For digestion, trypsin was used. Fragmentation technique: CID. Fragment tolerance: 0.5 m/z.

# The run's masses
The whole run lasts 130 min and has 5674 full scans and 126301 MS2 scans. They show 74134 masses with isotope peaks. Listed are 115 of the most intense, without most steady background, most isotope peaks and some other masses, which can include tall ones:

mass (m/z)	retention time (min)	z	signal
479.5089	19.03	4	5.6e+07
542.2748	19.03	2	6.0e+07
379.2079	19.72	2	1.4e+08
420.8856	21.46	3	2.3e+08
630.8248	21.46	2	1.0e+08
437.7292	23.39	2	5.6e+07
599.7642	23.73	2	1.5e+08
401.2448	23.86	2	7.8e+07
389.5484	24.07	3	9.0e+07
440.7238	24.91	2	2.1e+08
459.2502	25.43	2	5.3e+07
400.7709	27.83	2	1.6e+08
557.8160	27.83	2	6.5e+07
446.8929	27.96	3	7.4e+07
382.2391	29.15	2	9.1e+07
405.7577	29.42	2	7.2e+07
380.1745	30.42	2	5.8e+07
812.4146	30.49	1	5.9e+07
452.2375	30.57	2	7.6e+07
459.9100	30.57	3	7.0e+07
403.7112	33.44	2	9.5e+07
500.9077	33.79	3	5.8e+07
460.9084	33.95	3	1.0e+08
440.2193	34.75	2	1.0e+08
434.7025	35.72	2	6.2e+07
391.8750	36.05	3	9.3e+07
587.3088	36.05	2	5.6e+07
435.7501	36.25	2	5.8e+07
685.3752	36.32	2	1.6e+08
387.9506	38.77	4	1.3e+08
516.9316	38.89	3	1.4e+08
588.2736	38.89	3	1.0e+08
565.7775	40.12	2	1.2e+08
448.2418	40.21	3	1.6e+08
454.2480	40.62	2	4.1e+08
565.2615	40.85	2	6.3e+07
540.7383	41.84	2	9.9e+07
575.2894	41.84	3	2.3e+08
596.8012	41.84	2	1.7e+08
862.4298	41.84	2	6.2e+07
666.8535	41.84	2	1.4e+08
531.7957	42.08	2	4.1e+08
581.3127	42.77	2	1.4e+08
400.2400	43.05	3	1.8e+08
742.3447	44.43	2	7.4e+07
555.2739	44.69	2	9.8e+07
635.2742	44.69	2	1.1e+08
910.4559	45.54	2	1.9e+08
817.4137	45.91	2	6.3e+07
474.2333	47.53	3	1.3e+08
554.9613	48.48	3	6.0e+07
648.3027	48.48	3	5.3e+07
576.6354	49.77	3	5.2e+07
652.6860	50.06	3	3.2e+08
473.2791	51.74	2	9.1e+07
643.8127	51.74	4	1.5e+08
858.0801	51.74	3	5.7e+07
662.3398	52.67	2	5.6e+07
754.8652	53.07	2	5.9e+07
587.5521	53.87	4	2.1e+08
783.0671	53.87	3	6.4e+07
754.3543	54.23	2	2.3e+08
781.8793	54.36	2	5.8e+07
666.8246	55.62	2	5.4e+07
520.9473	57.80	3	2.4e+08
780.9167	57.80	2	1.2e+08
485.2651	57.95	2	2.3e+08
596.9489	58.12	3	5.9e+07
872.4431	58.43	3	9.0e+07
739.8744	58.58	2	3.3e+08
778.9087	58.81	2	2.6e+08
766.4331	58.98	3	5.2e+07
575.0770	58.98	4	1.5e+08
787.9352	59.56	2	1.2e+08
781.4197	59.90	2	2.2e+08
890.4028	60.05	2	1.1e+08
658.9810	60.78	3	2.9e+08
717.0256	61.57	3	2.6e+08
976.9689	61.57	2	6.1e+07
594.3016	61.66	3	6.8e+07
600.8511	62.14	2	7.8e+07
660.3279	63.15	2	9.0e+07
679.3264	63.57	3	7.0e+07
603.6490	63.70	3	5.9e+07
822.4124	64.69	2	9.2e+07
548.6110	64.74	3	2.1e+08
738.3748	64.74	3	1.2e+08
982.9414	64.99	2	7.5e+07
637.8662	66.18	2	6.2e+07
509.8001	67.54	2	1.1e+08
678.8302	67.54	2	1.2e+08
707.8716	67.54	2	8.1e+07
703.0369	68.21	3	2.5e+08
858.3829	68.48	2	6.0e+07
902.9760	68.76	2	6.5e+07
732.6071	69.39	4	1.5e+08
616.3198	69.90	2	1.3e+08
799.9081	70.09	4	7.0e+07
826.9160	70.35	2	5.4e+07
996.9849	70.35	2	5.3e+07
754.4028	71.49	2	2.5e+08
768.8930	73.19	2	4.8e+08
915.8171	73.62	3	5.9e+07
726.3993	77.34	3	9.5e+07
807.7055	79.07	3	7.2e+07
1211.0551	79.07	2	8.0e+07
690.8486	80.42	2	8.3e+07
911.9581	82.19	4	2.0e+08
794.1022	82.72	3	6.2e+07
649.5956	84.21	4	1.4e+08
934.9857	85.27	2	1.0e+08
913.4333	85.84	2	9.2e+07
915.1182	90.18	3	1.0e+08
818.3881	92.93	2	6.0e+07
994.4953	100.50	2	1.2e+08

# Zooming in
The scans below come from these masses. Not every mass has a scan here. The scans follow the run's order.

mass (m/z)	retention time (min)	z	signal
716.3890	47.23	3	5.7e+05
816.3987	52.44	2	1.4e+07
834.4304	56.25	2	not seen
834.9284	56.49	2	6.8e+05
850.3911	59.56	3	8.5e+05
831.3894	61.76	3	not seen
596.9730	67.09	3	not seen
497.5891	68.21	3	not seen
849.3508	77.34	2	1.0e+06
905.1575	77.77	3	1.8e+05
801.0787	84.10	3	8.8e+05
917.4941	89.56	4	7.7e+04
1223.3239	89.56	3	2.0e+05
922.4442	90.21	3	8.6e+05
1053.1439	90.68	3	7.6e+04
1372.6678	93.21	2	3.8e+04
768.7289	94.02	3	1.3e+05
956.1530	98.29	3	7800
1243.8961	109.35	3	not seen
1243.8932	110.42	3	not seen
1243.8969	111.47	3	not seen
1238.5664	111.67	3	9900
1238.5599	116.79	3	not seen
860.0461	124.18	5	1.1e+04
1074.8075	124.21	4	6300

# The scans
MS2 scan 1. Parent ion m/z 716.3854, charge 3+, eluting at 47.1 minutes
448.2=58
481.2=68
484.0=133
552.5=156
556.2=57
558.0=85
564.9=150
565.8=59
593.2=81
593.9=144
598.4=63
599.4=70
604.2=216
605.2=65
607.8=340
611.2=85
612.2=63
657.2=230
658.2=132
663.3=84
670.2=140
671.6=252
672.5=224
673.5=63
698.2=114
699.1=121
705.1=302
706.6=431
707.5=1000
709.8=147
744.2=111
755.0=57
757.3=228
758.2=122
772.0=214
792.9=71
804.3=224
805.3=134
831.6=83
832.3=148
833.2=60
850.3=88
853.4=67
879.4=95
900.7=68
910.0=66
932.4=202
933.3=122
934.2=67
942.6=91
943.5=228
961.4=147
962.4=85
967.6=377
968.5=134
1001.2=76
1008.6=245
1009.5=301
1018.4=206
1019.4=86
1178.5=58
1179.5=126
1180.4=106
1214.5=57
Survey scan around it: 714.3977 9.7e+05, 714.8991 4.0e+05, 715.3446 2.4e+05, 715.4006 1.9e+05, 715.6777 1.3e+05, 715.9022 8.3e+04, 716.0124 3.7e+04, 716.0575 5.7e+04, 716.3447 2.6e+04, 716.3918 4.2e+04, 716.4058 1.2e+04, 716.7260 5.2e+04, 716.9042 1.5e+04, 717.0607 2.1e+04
Possible peptides:
#1 VLDRPGPPEGPVQVTGVTAEK via the M+1 peak | probable
Fragment annotation:
706.6  y(14)++
967.6  y(19)++
607.8  b(12)++
705.1  y(7)
804.3  y(8)
604.2  y(6)
772.0  b(15)++
1018.4  b(10)
932.4  y(9)
564.9  y(11)++
832.3  b(8)
961.4  b(9)
805.3  y(8) isotope
484.0  b(4)
933.3  y(9) isotope
1019.4  b(10) isotope
558.0  b(11)++
962.4  b(9) isotope
593.2  y(12)++
481.2  b(9)++
910.0  y(18)++
605.2  y(6) isotope
833.2  b(8) isotope
448.2  y(4)
1214.5  b(12)
755.0  y(15)++

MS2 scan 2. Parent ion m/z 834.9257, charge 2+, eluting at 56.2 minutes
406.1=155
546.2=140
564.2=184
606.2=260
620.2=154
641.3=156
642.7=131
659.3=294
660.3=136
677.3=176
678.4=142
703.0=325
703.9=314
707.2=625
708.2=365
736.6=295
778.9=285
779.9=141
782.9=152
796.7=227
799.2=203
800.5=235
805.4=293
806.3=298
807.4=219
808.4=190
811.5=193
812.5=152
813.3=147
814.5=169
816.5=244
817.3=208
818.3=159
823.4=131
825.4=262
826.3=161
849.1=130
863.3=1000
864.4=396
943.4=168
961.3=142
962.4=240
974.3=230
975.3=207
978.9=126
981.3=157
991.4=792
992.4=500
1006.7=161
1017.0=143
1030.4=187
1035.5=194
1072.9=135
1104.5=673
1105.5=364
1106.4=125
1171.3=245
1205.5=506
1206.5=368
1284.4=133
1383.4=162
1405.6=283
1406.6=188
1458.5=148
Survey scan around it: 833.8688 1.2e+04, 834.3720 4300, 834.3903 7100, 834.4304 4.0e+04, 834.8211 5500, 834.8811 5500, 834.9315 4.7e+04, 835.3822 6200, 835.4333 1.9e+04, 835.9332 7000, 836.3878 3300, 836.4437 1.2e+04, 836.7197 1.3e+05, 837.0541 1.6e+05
Possible peptides:
#1 YVSLTIQGVTAEDSGK via the M+1 peak | probable
Fragment annotation:
863.3  y(9)
991.4  y(10)
1104.5  y(11)
707.2  y(7)
1205.5  y(12)
992.4  y(10) isotope
864.4  y(9) isotope
1206.5  y(12) isotope
708.2  y(7) isotope
1105.5  y(11) isotope
806.3  y(8)
659.3  b(6)-H2O
805.4  b(7)
1405.6  y(14)
825.4  parent-H2O++
606.2  y(6)
1406.6  y(14) isotope
564.2  b(5)
677.3  b(6)
943.4  b(9)-H2O
406.1  y(4)
546.2  b(5)-H2O
660.3  b(6)-H2O isotope

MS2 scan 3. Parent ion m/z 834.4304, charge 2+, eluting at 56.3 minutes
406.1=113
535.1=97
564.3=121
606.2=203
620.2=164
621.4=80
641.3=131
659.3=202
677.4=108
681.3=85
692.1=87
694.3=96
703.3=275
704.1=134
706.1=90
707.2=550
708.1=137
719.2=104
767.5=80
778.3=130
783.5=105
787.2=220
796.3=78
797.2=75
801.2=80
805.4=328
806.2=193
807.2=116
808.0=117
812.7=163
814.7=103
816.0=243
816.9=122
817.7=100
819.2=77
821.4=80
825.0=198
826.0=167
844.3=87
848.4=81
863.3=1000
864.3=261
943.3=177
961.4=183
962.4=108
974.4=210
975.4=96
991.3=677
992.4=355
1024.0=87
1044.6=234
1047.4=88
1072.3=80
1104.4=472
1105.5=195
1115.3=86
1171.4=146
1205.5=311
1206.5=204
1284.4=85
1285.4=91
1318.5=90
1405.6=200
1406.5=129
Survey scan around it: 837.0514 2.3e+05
Possible peptides:
#1 YVSLTIQGVTAEDSGK | secure
Fragment annotation:
863.3  y(9)
991.3  y(10)
707.2  y(7)
1104.4  y(11)
992.4  y(10) isotope
805.4  b(7)
1205.5  y(12)
703.3  y(14)++
864.3  y(9) isotope
1044.6  b(10)-H2O
974.4  y(10)-NH3
1206.5  y(12) isotope
606.2  y(6)
659.3  b(6)-H2O
1405.6  y(14)
1105.5  y(11) isotope
961.4  b(9)
708.1  y(7) isotope
1406.5  y(14) isotope
564.3  b(5)
406.1  y(4)
677.4  b(6)
962.4  b(9) isotope
535.1  y(5)
975.4  y(10)-NH3 isotope
1318.5  y(13)
844.3  b(8)-H2O

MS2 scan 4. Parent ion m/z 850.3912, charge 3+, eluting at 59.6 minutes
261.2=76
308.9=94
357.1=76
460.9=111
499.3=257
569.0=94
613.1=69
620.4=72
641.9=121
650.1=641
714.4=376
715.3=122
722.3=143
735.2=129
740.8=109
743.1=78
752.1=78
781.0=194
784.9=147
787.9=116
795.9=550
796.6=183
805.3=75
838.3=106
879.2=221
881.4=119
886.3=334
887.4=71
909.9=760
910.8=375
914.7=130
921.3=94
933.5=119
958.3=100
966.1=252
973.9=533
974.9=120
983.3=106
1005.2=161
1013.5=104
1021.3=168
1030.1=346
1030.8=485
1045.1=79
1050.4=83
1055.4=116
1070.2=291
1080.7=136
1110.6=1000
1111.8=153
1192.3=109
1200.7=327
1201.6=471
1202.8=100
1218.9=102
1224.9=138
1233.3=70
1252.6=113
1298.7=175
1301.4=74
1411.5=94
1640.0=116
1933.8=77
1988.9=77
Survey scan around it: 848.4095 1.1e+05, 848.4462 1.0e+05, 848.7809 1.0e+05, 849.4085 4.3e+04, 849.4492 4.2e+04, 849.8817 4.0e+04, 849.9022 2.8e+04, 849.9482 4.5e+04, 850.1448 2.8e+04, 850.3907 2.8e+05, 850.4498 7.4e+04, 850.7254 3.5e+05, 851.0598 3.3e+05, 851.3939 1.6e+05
Possible peptides:
#1 LSEC[+57.0215]LQEVYEPEWPGRDEANK | secure
Fragment annotation:
1110.6  y(18)++
650.1  y(11)++
795.9  y(13)++
973.9  y(16)++
1030.8  y(17)++
1201.6  y(10)
714.4  y(12)++
886.3  y(8)
1298.7  y(11)
881.4  b(14)++
1055.4  y(9)-NH3
740.8  y(18)+++
1218.9  y(20)++
1045.1  b(17)++
261.2  y(2)
887.4  y(8) isotope

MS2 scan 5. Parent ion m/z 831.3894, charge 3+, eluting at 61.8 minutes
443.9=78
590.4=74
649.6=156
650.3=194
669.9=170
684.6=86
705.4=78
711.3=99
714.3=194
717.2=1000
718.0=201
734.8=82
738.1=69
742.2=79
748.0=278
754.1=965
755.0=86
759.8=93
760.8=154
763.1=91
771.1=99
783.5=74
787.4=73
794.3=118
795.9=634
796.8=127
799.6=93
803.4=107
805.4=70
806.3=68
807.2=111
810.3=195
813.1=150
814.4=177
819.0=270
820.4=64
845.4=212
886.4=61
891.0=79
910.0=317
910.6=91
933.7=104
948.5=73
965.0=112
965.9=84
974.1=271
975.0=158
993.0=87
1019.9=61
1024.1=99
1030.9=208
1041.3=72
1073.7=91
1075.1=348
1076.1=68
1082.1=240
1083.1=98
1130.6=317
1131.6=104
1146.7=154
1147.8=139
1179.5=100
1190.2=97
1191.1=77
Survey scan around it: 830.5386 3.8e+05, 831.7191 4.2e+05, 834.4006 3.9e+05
Compared with scan 4, the neutral mass is about 57.01 Da lighter. The peaks in common include scan 4's y(8), y(13)++, y(16)++ and y(17)++. Moved by the same mass, divided by the ion's charge: scan 4's y(18)++ to 1082.1, y(20)++ to 1190.2.
Possible peptides:
#1 LSECLQEVYEPEWPGRDEANK | probable
Fragment annotation:
795.9  y(13)++
910.0  y(15)++
974.1  y(16)++
1082.1  y(18)++
845.4  y(14)++
1030.9  y(17)++
714.3  y(12)++ or y(6)-H2O
1146.7  y(19)++
803.4  b(7)
1190.2  y(20)++
443.9  y(8)++
705.4  y(12)-H2O++
886.4  y(8)

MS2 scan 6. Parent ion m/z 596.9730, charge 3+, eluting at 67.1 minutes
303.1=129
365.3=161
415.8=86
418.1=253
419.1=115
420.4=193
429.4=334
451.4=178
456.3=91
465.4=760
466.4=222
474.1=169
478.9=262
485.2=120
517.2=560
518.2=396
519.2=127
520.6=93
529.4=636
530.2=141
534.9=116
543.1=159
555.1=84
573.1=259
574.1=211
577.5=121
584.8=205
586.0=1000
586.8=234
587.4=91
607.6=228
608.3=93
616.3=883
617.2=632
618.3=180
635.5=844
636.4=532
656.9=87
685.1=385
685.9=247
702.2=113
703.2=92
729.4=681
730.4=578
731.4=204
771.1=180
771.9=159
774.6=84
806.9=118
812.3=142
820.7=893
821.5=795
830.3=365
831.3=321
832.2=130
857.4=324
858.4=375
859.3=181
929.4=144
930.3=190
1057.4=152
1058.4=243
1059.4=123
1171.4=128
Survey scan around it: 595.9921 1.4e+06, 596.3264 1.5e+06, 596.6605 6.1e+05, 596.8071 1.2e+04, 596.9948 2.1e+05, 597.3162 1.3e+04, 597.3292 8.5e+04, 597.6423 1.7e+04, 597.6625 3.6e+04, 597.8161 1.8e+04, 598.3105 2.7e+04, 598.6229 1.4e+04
Possible peptides:
#1 C[+57.0215]PEMVLQLSLSSATPR | probable
Fragment annotation:
858.4  b(7)
731.4  y(7)
859.3  b(7) isotope
618.3  y(6)
530.2  y(10)++ or b(9)++
577.5  b(10)-H2O++

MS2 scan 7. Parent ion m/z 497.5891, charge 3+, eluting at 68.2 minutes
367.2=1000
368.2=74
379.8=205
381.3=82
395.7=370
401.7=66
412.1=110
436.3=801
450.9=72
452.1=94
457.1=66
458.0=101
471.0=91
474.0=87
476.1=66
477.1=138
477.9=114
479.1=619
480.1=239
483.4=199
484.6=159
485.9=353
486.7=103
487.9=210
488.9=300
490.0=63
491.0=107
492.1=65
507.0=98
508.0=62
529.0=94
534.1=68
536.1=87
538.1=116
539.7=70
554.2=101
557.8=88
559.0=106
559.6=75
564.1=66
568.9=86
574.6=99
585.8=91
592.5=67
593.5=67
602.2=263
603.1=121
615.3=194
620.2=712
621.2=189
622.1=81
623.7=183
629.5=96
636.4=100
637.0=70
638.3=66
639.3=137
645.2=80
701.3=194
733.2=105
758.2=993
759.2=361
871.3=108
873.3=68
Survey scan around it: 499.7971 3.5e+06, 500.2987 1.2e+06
Possible peptides:
#1 FSGGSAIIGYYLDK | probable
Fragment annotation:
367.2  b(8)++
758.2  y(6)
436.3  y(7)++
620.2  b(7)
395.7  b(9)++
759.2  y(6) isotope
615.3  b(12)++
701.3  y(5)
621.2  b(7) isotope
477.1  b(10)++
538.1  y(4)
871.3  y(7)
559.0  b(11)++
733.2  b(8)

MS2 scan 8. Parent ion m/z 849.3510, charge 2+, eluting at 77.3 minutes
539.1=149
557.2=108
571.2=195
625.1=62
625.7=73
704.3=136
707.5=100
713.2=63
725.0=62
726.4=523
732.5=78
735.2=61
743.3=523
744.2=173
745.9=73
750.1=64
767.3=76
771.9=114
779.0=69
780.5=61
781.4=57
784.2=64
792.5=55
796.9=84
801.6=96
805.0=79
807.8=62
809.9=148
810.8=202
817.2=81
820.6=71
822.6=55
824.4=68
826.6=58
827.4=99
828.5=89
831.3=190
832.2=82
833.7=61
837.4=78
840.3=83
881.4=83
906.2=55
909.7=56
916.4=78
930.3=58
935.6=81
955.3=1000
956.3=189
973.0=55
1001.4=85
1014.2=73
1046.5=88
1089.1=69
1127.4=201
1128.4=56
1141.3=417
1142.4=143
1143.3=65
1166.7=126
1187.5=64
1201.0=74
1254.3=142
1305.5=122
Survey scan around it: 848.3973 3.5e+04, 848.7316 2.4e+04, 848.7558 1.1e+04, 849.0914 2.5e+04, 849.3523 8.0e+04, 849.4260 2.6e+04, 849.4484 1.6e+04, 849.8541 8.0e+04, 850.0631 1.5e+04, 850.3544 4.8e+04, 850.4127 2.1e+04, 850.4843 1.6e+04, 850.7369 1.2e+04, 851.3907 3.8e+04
Possible peptides: unassigned

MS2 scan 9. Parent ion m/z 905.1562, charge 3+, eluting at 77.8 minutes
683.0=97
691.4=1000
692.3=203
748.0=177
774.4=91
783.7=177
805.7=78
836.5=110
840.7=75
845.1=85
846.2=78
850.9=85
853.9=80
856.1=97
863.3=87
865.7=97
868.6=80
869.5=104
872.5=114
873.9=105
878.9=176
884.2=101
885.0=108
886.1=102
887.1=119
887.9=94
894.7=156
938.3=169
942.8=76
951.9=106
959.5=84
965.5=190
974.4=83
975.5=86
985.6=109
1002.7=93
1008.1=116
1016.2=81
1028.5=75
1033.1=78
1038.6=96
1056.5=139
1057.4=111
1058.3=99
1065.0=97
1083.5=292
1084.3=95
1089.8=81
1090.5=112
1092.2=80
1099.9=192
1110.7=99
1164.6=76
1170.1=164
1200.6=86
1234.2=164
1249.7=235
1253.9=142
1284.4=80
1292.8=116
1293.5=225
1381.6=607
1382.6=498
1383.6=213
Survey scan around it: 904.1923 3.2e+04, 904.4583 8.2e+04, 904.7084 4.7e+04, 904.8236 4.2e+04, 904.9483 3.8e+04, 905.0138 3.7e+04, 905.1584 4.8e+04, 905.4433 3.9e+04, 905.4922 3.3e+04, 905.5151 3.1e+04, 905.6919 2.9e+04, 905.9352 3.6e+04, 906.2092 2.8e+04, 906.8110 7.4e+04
Possible peptides:
#1 KSPTGPLDRDALLQYLEQQALEVK via the M+1 peak | outside chance
Fragment annotation:
1234.2  b(22)++
1292.8  y(23)++
885.0  b(16)++
683.0  b(13)++
1200.6  y(21)++

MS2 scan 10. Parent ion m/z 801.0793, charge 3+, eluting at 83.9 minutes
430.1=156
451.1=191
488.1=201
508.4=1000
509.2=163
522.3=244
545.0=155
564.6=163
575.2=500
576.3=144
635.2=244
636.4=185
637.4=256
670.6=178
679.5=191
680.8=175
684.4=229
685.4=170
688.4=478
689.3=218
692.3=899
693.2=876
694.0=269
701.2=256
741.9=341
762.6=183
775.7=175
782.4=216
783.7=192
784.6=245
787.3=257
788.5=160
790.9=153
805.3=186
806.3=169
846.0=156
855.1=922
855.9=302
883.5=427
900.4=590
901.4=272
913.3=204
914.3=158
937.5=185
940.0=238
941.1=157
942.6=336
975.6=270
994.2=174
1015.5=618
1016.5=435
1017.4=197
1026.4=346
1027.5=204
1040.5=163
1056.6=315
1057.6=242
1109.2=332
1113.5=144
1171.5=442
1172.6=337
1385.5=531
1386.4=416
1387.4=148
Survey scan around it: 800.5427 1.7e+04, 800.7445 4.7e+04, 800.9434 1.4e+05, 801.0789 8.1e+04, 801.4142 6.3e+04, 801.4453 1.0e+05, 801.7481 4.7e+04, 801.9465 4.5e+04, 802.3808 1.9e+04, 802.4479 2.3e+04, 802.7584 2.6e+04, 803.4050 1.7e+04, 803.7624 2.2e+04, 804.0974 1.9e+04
Possible peptides:
#1 IANDN[+0.9840]SLNHEYLPILGLAEFR via the M+1 peak | favoured
#2 IAN[+0.9840]DNSLNHEYLPILGLAEFR via the M+1 peak | outside chance
Fragment annotation for the first candidate:
508.4  y(9)++
855.1  b(15)++
692.3  y(6)
1015.5  y(9)
1385.5  b(12)
1016.5  y(9) isotope
883.5  b(16)++
1386.4  b(12) isotope
741.9  b(13)++
975.6  b(18)++
787.3  y(7)-H2O
522.3  y(4)
635.2  y(5)
940.0  b(17)++
684.4  b(12)-H2O++
451.1  y(3)
805.3  y(7)
994.2  y(17)++
564.6  y(10)++
788.5  y(7)-H2O isotope
846.0  b(15)-H2O++
1113.5  b(20)++

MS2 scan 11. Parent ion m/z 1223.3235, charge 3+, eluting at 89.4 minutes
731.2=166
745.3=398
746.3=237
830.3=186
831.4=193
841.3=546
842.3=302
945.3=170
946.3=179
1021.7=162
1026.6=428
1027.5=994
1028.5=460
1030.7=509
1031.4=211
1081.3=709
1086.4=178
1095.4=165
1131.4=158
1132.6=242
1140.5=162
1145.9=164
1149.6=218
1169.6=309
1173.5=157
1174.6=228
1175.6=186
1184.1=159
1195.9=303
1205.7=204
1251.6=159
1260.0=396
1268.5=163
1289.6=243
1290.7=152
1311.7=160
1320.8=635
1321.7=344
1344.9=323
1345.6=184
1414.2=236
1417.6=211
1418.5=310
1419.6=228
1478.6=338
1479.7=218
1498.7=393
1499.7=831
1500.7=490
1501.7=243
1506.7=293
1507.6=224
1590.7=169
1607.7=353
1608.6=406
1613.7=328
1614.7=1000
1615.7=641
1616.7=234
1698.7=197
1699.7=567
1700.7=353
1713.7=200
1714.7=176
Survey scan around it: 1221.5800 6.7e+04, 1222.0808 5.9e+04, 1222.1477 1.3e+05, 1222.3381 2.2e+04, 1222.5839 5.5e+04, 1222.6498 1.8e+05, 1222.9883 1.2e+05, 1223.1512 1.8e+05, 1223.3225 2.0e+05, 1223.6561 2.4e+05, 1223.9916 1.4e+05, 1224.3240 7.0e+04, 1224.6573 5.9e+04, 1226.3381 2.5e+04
Possible peptides:
#1 LQVFLNTYGIQTQTPQQVEPIQIWPQQELVK via the M+1 peak | uncertain
#2 LQVFLNTYGIQTQ[+0.9840]TPQQVEPIQIWPQQELVK | outside chance
#3 LQVFLNTYGIQ[+0.9840]TQTPQQVEPIQIWPQQELVK | outside chance
Fragment annotation for the first candidate:
1027.5  y(8)
1081.3  y(18)++
1320.8  b(23)++
841.3  y(7)
1030.7  y(17)++ or b(18)++
1028.5  y(8) isotope
1260.0  y(21)++
1607.7  y(13) or b(14)
1478.6  y(12)
1344.9  y(23)++
1195.9  y(20)++
842.3  y(7) isotope
1506.7  b(13)
1507.6  b(13) isotope
1479.7  y(12) isotope
1149.6  b(10)
1713.7  y(29)++
1095.4  b(19)++
1268.5  y(10)
1140.5  y(9)
1311.7  b(23)-H2O++
1131.4  b(10)-H2O

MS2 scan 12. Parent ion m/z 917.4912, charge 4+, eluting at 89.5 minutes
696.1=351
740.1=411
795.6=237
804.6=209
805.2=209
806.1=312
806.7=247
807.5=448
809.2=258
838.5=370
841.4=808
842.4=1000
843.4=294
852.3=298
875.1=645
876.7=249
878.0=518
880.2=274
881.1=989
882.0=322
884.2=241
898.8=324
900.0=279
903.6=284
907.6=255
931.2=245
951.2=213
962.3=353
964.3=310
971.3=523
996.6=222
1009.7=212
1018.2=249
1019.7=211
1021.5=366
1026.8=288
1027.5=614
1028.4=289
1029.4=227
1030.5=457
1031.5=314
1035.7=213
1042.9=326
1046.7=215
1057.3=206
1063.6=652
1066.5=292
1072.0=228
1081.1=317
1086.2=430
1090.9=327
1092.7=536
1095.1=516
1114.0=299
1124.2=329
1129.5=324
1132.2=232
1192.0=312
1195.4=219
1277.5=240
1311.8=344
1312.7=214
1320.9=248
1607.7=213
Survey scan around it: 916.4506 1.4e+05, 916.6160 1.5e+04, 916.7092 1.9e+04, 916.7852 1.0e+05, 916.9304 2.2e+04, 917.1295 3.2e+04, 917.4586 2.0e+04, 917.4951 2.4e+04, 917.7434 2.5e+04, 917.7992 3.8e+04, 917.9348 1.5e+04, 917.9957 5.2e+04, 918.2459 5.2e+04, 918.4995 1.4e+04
Possible peptides:
#1 LQVFLNTYGIQTQTPQQVEPIQIWPQQELVK | uncertain
Fragment annotation:
841.4  y(7)
1027.5  y(8)
1095.1  b(19)++
1030.5  y(17)++ or b(18)++
1086.2  b(19)-H2O++
740.1  y(12)++
1311.8  b(23)-H2O++
1081.1  y(18)++
1028.4  y(8) isotope
1320.9  b(23)++
1277.5  b(11)
1607.7  b(14) or y(13)
804.6  y(13)++ or b(14)++

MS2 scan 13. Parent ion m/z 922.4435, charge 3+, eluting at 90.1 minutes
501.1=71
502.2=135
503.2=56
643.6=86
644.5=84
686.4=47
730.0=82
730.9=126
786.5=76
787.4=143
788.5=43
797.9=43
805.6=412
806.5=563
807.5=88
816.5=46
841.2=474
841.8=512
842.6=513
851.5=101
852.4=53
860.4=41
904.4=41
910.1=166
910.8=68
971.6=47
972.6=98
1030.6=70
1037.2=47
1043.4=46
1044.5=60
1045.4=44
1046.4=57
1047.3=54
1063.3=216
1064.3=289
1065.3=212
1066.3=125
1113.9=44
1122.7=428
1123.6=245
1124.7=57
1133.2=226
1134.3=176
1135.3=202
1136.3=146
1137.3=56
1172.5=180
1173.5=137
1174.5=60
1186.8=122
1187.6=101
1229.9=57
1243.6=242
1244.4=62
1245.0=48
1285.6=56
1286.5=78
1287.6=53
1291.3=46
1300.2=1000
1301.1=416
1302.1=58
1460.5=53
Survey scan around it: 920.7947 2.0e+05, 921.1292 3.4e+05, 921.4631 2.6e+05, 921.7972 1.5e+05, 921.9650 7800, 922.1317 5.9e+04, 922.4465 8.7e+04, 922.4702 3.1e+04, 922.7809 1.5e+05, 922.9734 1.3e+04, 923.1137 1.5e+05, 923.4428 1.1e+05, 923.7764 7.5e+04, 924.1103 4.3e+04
Possible peptides: no peptide assigned

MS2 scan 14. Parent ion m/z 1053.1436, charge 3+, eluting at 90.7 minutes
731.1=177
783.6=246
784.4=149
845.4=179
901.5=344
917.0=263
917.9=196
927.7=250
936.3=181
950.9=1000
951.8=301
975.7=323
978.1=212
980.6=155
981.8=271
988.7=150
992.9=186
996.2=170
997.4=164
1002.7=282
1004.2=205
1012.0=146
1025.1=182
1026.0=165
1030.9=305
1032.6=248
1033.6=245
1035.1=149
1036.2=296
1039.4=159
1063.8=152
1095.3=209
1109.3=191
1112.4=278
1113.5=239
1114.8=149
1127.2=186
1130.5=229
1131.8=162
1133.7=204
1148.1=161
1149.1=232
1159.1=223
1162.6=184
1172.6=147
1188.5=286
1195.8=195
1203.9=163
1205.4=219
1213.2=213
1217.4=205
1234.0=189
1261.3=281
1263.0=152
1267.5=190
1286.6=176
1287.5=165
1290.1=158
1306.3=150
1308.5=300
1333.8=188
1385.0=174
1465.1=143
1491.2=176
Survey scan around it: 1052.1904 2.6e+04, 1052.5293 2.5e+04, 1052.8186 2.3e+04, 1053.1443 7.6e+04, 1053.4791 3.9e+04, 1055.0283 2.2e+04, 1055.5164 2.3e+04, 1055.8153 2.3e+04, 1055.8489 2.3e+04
Possible peptides: unassigned

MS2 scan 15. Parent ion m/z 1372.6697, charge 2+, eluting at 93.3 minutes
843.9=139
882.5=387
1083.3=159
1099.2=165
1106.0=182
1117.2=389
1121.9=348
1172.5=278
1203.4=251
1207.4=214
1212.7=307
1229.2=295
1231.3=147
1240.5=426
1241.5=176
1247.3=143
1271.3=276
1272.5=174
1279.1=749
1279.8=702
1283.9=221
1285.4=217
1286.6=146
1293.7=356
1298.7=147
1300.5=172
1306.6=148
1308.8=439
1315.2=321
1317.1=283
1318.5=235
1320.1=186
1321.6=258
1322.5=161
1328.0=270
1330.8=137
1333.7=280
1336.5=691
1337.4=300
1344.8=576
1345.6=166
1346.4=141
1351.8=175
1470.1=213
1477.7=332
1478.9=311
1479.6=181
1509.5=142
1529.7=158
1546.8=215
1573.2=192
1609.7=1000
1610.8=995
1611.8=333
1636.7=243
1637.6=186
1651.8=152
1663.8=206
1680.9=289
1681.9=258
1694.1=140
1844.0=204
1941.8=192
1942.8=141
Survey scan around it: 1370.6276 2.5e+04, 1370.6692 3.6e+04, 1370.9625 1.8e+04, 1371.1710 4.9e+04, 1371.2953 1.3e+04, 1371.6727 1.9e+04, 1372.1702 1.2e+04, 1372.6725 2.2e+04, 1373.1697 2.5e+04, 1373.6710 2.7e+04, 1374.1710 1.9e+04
Possible peptides:
#1 DATN[+0.9840]VGDEGGFAPNILENNEALELLK | outside chance
#2 DATNVGDEGGFAPN[+0.9840]ILENNEALELLK | outside chance
The site of the modification is ambiguous.
Fragment annotation for the first candidate:
1609.7  y(14)
1610.8  y(14) isotope
1279.8  y(24)++
1117.2  b(12)-H2O
1121.9  y(21)++
1315.2  y(25)++
1229.2  y(23)++
1680.9  y(15)
1172.5  y(10)
1681.9  y(15) isotope
1285.4  y(11)
1663.8  y(15)-NH3
1941.8  y(18)
1942.8  y(18) isotope

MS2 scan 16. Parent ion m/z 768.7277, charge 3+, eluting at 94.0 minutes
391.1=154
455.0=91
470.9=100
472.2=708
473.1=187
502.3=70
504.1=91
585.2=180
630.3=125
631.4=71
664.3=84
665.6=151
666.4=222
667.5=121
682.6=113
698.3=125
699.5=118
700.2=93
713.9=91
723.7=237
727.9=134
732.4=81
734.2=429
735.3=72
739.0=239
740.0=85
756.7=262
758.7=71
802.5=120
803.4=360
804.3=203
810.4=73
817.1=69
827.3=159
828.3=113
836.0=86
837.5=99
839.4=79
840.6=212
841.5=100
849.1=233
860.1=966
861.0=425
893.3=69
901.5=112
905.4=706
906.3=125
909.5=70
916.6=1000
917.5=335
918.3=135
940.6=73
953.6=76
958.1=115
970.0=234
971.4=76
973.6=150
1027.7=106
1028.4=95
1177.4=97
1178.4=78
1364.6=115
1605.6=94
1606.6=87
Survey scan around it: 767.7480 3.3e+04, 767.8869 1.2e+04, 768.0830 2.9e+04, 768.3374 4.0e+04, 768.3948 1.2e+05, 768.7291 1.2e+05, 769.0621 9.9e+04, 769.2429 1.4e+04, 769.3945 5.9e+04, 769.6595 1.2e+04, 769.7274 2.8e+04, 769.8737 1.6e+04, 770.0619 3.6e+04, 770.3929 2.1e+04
Possible peptides:
#1 GLAFIQDPDGYWIEILNPNK via the M+1 peak | probable
Fragment annotation:
916.6  b(16)++
860.1  b(15)++
472.2  y(4)
803.4  b(14)++
739.0  b(13)++
473.1  y(4) isotope
585.2  y(5)
827.3  y(7)
973.6  b(17)++
630.3  b(6)
698.3  y(6)
958.1  y(16)++
682.6  b(12)++
901.5  y(15)++
470.9  y(8)++
837.5  y(14)++
1177.4  b(11)
1605.6  b(14)
1606.6  b(14) isotope
1178.4  b(11) isotope
810.4  y(7)-NH3
940.6  y(8)
502.3  b(5)

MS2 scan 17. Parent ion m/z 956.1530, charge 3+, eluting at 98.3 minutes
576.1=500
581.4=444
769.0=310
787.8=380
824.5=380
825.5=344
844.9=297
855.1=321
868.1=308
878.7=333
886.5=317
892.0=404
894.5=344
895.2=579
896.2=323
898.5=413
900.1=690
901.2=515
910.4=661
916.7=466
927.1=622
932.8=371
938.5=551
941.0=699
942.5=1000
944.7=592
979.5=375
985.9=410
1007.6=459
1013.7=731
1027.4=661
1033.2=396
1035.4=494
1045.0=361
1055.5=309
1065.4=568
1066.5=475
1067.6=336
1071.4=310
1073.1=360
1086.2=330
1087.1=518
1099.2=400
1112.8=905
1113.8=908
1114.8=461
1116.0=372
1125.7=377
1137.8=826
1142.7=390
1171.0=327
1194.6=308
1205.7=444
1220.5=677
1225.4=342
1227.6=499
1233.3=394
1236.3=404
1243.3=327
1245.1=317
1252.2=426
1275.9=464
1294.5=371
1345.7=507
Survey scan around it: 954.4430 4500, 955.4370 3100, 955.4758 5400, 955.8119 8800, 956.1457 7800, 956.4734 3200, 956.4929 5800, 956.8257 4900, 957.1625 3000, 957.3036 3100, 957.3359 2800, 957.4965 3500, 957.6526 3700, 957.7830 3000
Possible peptides:
#1 REVRVEESTQVGGDPFPAVFGDFLGR via the M+2 peak | outside chance
Fragment annotation:
942.5  b(17)++
910.4  y(8)
1345.7  b(25)++
898.5  b(7)
1225.4  y(11)

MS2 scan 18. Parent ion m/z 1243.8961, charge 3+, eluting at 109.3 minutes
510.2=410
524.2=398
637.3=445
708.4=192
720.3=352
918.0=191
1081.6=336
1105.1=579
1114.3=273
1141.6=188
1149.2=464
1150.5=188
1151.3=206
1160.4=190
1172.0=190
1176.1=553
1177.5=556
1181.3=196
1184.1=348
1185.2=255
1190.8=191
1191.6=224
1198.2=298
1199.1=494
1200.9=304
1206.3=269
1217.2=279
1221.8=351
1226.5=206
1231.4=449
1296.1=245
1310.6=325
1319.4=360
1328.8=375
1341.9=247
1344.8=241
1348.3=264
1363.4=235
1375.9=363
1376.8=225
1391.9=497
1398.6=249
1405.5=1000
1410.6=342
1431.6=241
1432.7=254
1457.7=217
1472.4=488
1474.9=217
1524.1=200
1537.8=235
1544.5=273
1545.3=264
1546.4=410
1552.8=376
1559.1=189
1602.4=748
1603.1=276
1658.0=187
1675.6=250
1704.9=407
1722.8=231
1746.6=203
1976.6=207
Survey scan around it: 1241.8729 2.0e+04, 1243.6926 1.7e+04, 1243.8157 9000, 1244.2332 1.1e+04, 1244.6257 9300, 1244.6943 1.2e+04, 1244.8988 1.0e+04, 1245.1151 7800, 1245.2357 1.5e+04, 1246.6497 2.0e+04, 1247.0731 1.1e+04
Possible peptides:
#1 FM[+15.9949]LNGALTIGTMDGANVEMAEEAGEENFFIFGMR via the M+1 peak | uncertain
#2 FMLNGALTIGTM[+15.9949]DGANVEMAEEAGEENFFIFGMR via the M+1 peak | outside chance
#3 FMLNGALTIGTMDGANVEMAEEAGEENFFIFGM[+15.9949]R via the M+1 peak | outside chance
The site of the modification is ambiguous.
Fragment annotation for the first candidate:
510.2  y(4)
1546.4  y(13)
1348.3  y(24)++
1675.6  y(14)
1722.8  b(17)
1474.9  y(27)-H2O++
1746.6  y(15)
1160.4  y(9)

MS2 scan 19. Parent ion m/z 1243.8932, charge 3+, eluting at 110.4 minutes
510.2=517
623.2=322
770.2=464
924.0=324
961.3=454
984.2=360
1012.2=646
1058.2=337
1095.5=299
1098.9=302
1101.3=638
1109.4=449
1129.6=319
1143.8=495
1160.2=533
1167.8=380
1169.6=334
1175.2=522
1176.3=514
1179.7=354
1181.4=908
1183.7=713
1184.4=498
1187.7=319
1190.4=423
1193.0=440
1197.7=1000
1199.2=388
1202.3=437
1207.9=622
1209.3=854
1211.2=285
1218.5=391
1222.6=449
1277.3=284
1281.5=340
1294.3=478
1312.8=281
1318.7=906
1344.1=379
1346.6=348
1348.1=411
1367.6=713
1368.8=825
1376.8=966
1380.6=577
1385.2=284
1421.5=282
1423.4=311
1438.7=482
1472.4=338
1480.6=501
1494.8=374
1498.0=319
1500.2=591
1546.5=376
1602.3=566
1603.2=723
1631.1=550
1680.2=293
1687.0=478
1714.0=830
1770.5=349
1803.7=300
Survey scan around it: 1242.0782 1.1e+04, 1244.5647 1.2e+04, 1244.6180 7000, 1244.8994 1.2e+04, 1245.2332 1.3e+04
Possible peptides:
#1 FMLN[+0.9840]GALTIGTMDGANVEM[+15.9949]AEEAGEENFFIFGMR | outside chance
#2 FM[+15.9949]LN[+0.9840]GALTIGTMDGANVEMAEEAGEENFFIFGMR | outside chance
#3 FMLNGALTIGTMDGAN[+0.9840]VEM[+15.9949]AEEAGEENFFIFGMR | outside chance
#4 FMLN[+0.9840]GALTIGTM[+15.9949]DGANVEMAEEAGEENFFIFGMR | outside chance
The site of the modification is ambiguous.
Fragment annotation for the first candidate:
1012.2  y(17)++
510.2  y(4)
1480.6  b(28)++
770.2  y(6)
1193.0  b(23)++
1546.5  y(13)
1494.8  b(15)
1346.6  y(11)
623.2  y(5)

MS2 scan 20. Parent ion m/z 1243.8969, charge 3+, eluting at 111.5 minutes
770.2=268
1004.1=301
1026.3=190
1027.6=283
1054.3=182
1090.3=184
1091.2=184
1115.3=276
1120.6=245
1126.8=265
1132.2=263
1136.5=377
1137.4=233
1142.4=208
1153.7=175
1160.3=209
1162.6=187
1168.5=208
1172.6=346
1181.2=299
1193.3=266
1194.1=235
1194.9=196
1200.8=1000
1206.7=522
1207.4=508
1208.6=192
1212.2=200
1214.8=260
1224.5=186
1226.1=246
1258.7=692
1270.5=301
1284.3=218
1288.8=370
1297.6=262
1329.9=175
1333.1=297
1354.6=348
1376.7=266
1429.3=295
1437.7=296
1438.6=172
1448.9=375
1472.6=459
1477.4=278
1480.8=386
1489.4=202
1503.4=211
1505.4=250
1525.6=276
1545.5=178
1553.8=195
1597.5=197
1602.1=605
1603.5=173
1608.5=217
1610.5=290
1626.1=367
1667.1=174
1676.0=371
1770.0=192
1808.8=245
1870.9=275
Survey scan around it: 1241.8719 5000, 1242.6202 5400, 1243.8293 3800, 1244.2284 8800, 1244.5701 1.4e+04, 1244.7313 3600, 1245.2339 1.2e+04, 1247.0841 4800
Possible peptides: not identified

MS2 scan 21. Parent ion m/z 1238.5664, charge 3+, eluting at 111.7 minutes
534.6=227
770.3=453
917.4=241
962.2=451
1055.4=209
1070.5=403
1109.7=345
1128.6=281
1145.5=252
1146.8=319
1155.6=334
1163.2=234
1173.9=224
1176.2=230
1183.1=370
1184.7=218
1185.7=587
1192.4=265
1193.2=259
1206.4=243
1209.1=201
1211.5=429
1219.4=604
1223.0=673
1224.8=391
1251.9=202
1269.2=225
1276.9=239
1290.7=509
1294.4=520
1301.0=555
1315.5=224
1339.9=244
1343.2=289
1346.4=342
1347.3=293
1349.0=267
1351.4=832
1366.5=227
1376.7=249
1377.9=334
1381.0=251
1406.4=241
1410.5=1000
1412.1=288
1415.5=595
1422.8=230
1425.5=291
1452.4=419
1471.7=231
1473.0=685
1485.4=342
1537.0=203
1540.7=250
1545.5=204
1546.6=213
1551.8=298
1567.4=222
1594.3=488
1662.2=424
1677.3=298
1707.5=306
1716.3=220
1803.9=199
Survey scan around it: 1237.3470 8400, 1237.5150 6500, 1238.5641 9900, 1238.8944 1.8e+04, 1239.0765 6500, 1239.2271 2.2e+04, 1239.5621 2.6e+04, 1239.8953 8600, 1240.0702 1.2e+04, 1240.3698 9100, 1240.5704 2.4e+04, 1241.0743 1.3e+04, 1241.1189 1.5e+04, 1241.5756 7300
Possible peptides:
#1 FMLNGALTIGTMDGANVEMAEEAGEENFFIFGMR via the M+1 peak | outside chance
#2 FMLN[+0.9840]GALTIGTMDGANVEMAEEAGEENFFIFGMR | outside chance
Fragment annotation for the first candidate:
770.3  y(6)
1346.4  y(11)
1347.3  y(11) isotope
1376.7  y(25)++
917.4  y(7)
1276.9  b(25)++
1422.8  b(14)
1546.6  y(13)
1545.5  b(29)++

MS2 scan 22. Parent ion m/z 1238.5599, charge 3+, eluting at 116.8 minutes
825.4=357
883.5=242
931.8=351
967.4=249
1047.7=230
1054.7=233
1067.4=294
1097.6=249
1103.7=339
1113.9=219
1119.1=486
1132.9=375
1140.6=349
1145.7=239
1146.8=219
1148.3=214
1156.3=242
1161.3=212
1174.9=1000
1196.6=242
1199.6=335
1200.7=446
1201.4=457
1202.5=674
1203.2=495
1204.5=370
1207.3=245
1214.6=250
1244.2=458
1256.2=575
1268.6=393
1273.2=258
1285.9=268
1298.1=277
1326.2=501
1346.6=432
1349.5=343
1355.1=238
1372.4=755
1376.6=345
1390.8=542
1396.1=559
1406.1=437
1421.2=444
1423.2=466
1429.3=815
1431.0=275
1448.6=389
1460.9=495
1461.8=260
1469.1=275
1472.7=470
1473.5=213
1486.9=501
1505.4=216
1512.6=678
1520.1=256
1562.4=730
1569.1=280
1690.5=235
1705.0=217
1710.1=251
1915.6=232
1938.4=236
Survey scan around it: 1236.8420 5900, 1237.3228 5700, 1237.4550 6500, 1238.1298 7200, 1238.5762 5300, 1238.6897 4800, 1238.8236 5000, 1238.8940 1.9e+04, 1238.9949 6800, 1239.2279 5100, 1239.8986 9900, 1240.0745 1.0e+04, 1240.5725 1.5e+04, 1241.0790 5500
Possible peptides:
#1 FMLN[+0.9840]GALTIGTMDGANVEMAEEAGEENFFIFGMR | outside chance
#2 FMLNGALTIGTMDGAN[+0.9840]VEMAEEAGEENFFIFGMR | outside chance
The site of the modification is ambiguous.
Fragment annotation for the first candidate:
1174.9  y(21)++
1472.7  b(28)++
1346.6  y(11)
1268.6  b(25)-H2O++
1376.6  y(25)++
1705.0  b(32)++

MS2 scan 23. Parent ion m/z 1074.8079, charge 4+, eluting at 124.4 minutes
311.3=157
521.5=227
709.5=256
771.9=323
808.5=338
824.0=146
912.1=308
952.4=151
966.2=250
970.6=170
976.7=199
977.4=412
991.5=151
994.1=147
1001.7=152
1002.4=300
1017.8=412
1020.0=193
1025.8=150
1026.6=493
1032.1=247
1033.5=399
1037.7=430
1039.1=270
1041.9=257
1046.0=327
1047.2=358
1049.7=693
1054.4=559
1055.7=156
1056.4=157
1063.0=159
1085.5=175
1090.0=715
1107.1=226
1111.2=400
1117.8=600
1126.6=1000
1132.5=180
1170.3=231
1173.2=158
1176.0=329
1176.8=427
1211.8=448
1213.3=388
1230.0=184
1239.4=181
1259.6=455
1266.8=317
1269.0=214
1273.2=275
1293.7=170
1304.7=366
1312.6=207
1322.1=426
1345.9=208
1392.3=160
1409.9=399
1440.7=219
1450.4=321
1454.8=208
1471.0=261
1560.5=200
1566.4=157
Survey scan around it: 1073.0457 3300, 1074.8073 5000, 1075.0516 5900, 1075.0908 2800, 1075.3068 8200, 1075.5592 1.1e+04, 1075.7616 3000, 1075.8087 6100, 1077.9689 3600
Possible peptides:
#1 LDEFGEQLSKVISLICVAVWLINIGHFNDPVHGGSWFR | probable
Fragment annotation:
1126.6  y(19)++
1211.8  y(21)++
1017.8  y(27)+++
1033.5  y(18)++
1047.2  b(28)+++
808.5  y(21)+++
1176.0  y(20)++
709.5  y(6)
1107.1  b(20)-H2O++
1312.6  y(23)++
1566.4  y(28)-H2O++
991.5  a(9)

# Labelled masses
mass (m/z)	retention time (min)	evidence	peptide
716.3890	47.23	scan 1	VLDRPGPPEGPVQVTGVTAEK via the M+1 peak
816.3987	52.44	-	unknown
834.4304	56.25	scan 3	YVSLTIQGVTAEDSGK
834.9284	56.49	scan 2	YVSLTIQGVTAEDSGK via the M+1 peak
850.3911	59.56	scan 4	LSEC[+57.0215]LQEVYEPEWPGRDEANK
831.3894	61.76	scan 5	LSECLQEVYEPEWPGRDEANK
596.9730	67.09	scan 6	C[+57.0215]PEMVLQLSLSSATPR
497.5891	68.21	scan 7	FSGGSAIIGYYLDK
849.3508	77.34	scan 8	unknown
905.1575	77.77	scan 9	KSPTGPLDRDALLQYLEQQALEVK via the M+1 peak (only a guess)
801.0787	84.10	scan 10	IANDN[+0.9840]SLNHEYLPILGLAEFR via the M+1 peak (uncertain)
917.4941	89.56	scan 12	LQVFLNTYGIQTQTPQQVEPIQIWPQQELVK (uncertain)
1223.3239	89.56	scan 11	LQVFLNTYGIQTQTPQQVEPIQIWPQQELVK via the M+1 peak (uncertain)
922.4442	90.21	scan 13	unknown
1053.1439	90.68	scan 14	unknown
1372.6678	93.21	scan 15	DATN[+0.9840]VGDEGGFAPNILENNEALELLK (only a guess)
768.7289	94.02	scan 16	GLAFIQDPDGYWIEILNPNK via the M+1 peak
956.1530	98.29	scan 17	REVRVEESTQVGGDPFPAVFGDFLGR via the M+2 peak (only a guess)
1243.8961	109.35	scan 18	FM[+15.9949]LNGALTIGTMDGANVEMAEEAGEENFFIFGMR via the M+1 peak (site uncertain)
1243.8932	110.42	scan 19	FMLN[+0.9840]GALTIGTMDGANVEM[+15.9949]AEEAGEENFFIFGMR (only a guess)
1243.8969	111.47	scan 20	unknown
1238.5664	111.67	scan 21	FMLNGALTIGTMDGANVEMAEEAGEENFFIFGMR via the M+1 peak (only a guess)
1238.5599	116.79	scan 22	FMLN[+0.9840]GALTIGTMDGANVEMAEEAGEENFFIFGMR (only a guess)
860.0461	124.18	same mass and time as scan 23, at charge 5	LDEFGEQLSKVISLICVAVWLINIGHFNDPVHGGSWFR
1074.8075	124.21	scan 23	LDEFGEQLSKVISLICVAVWLINIGHFNDPVHGGSWFR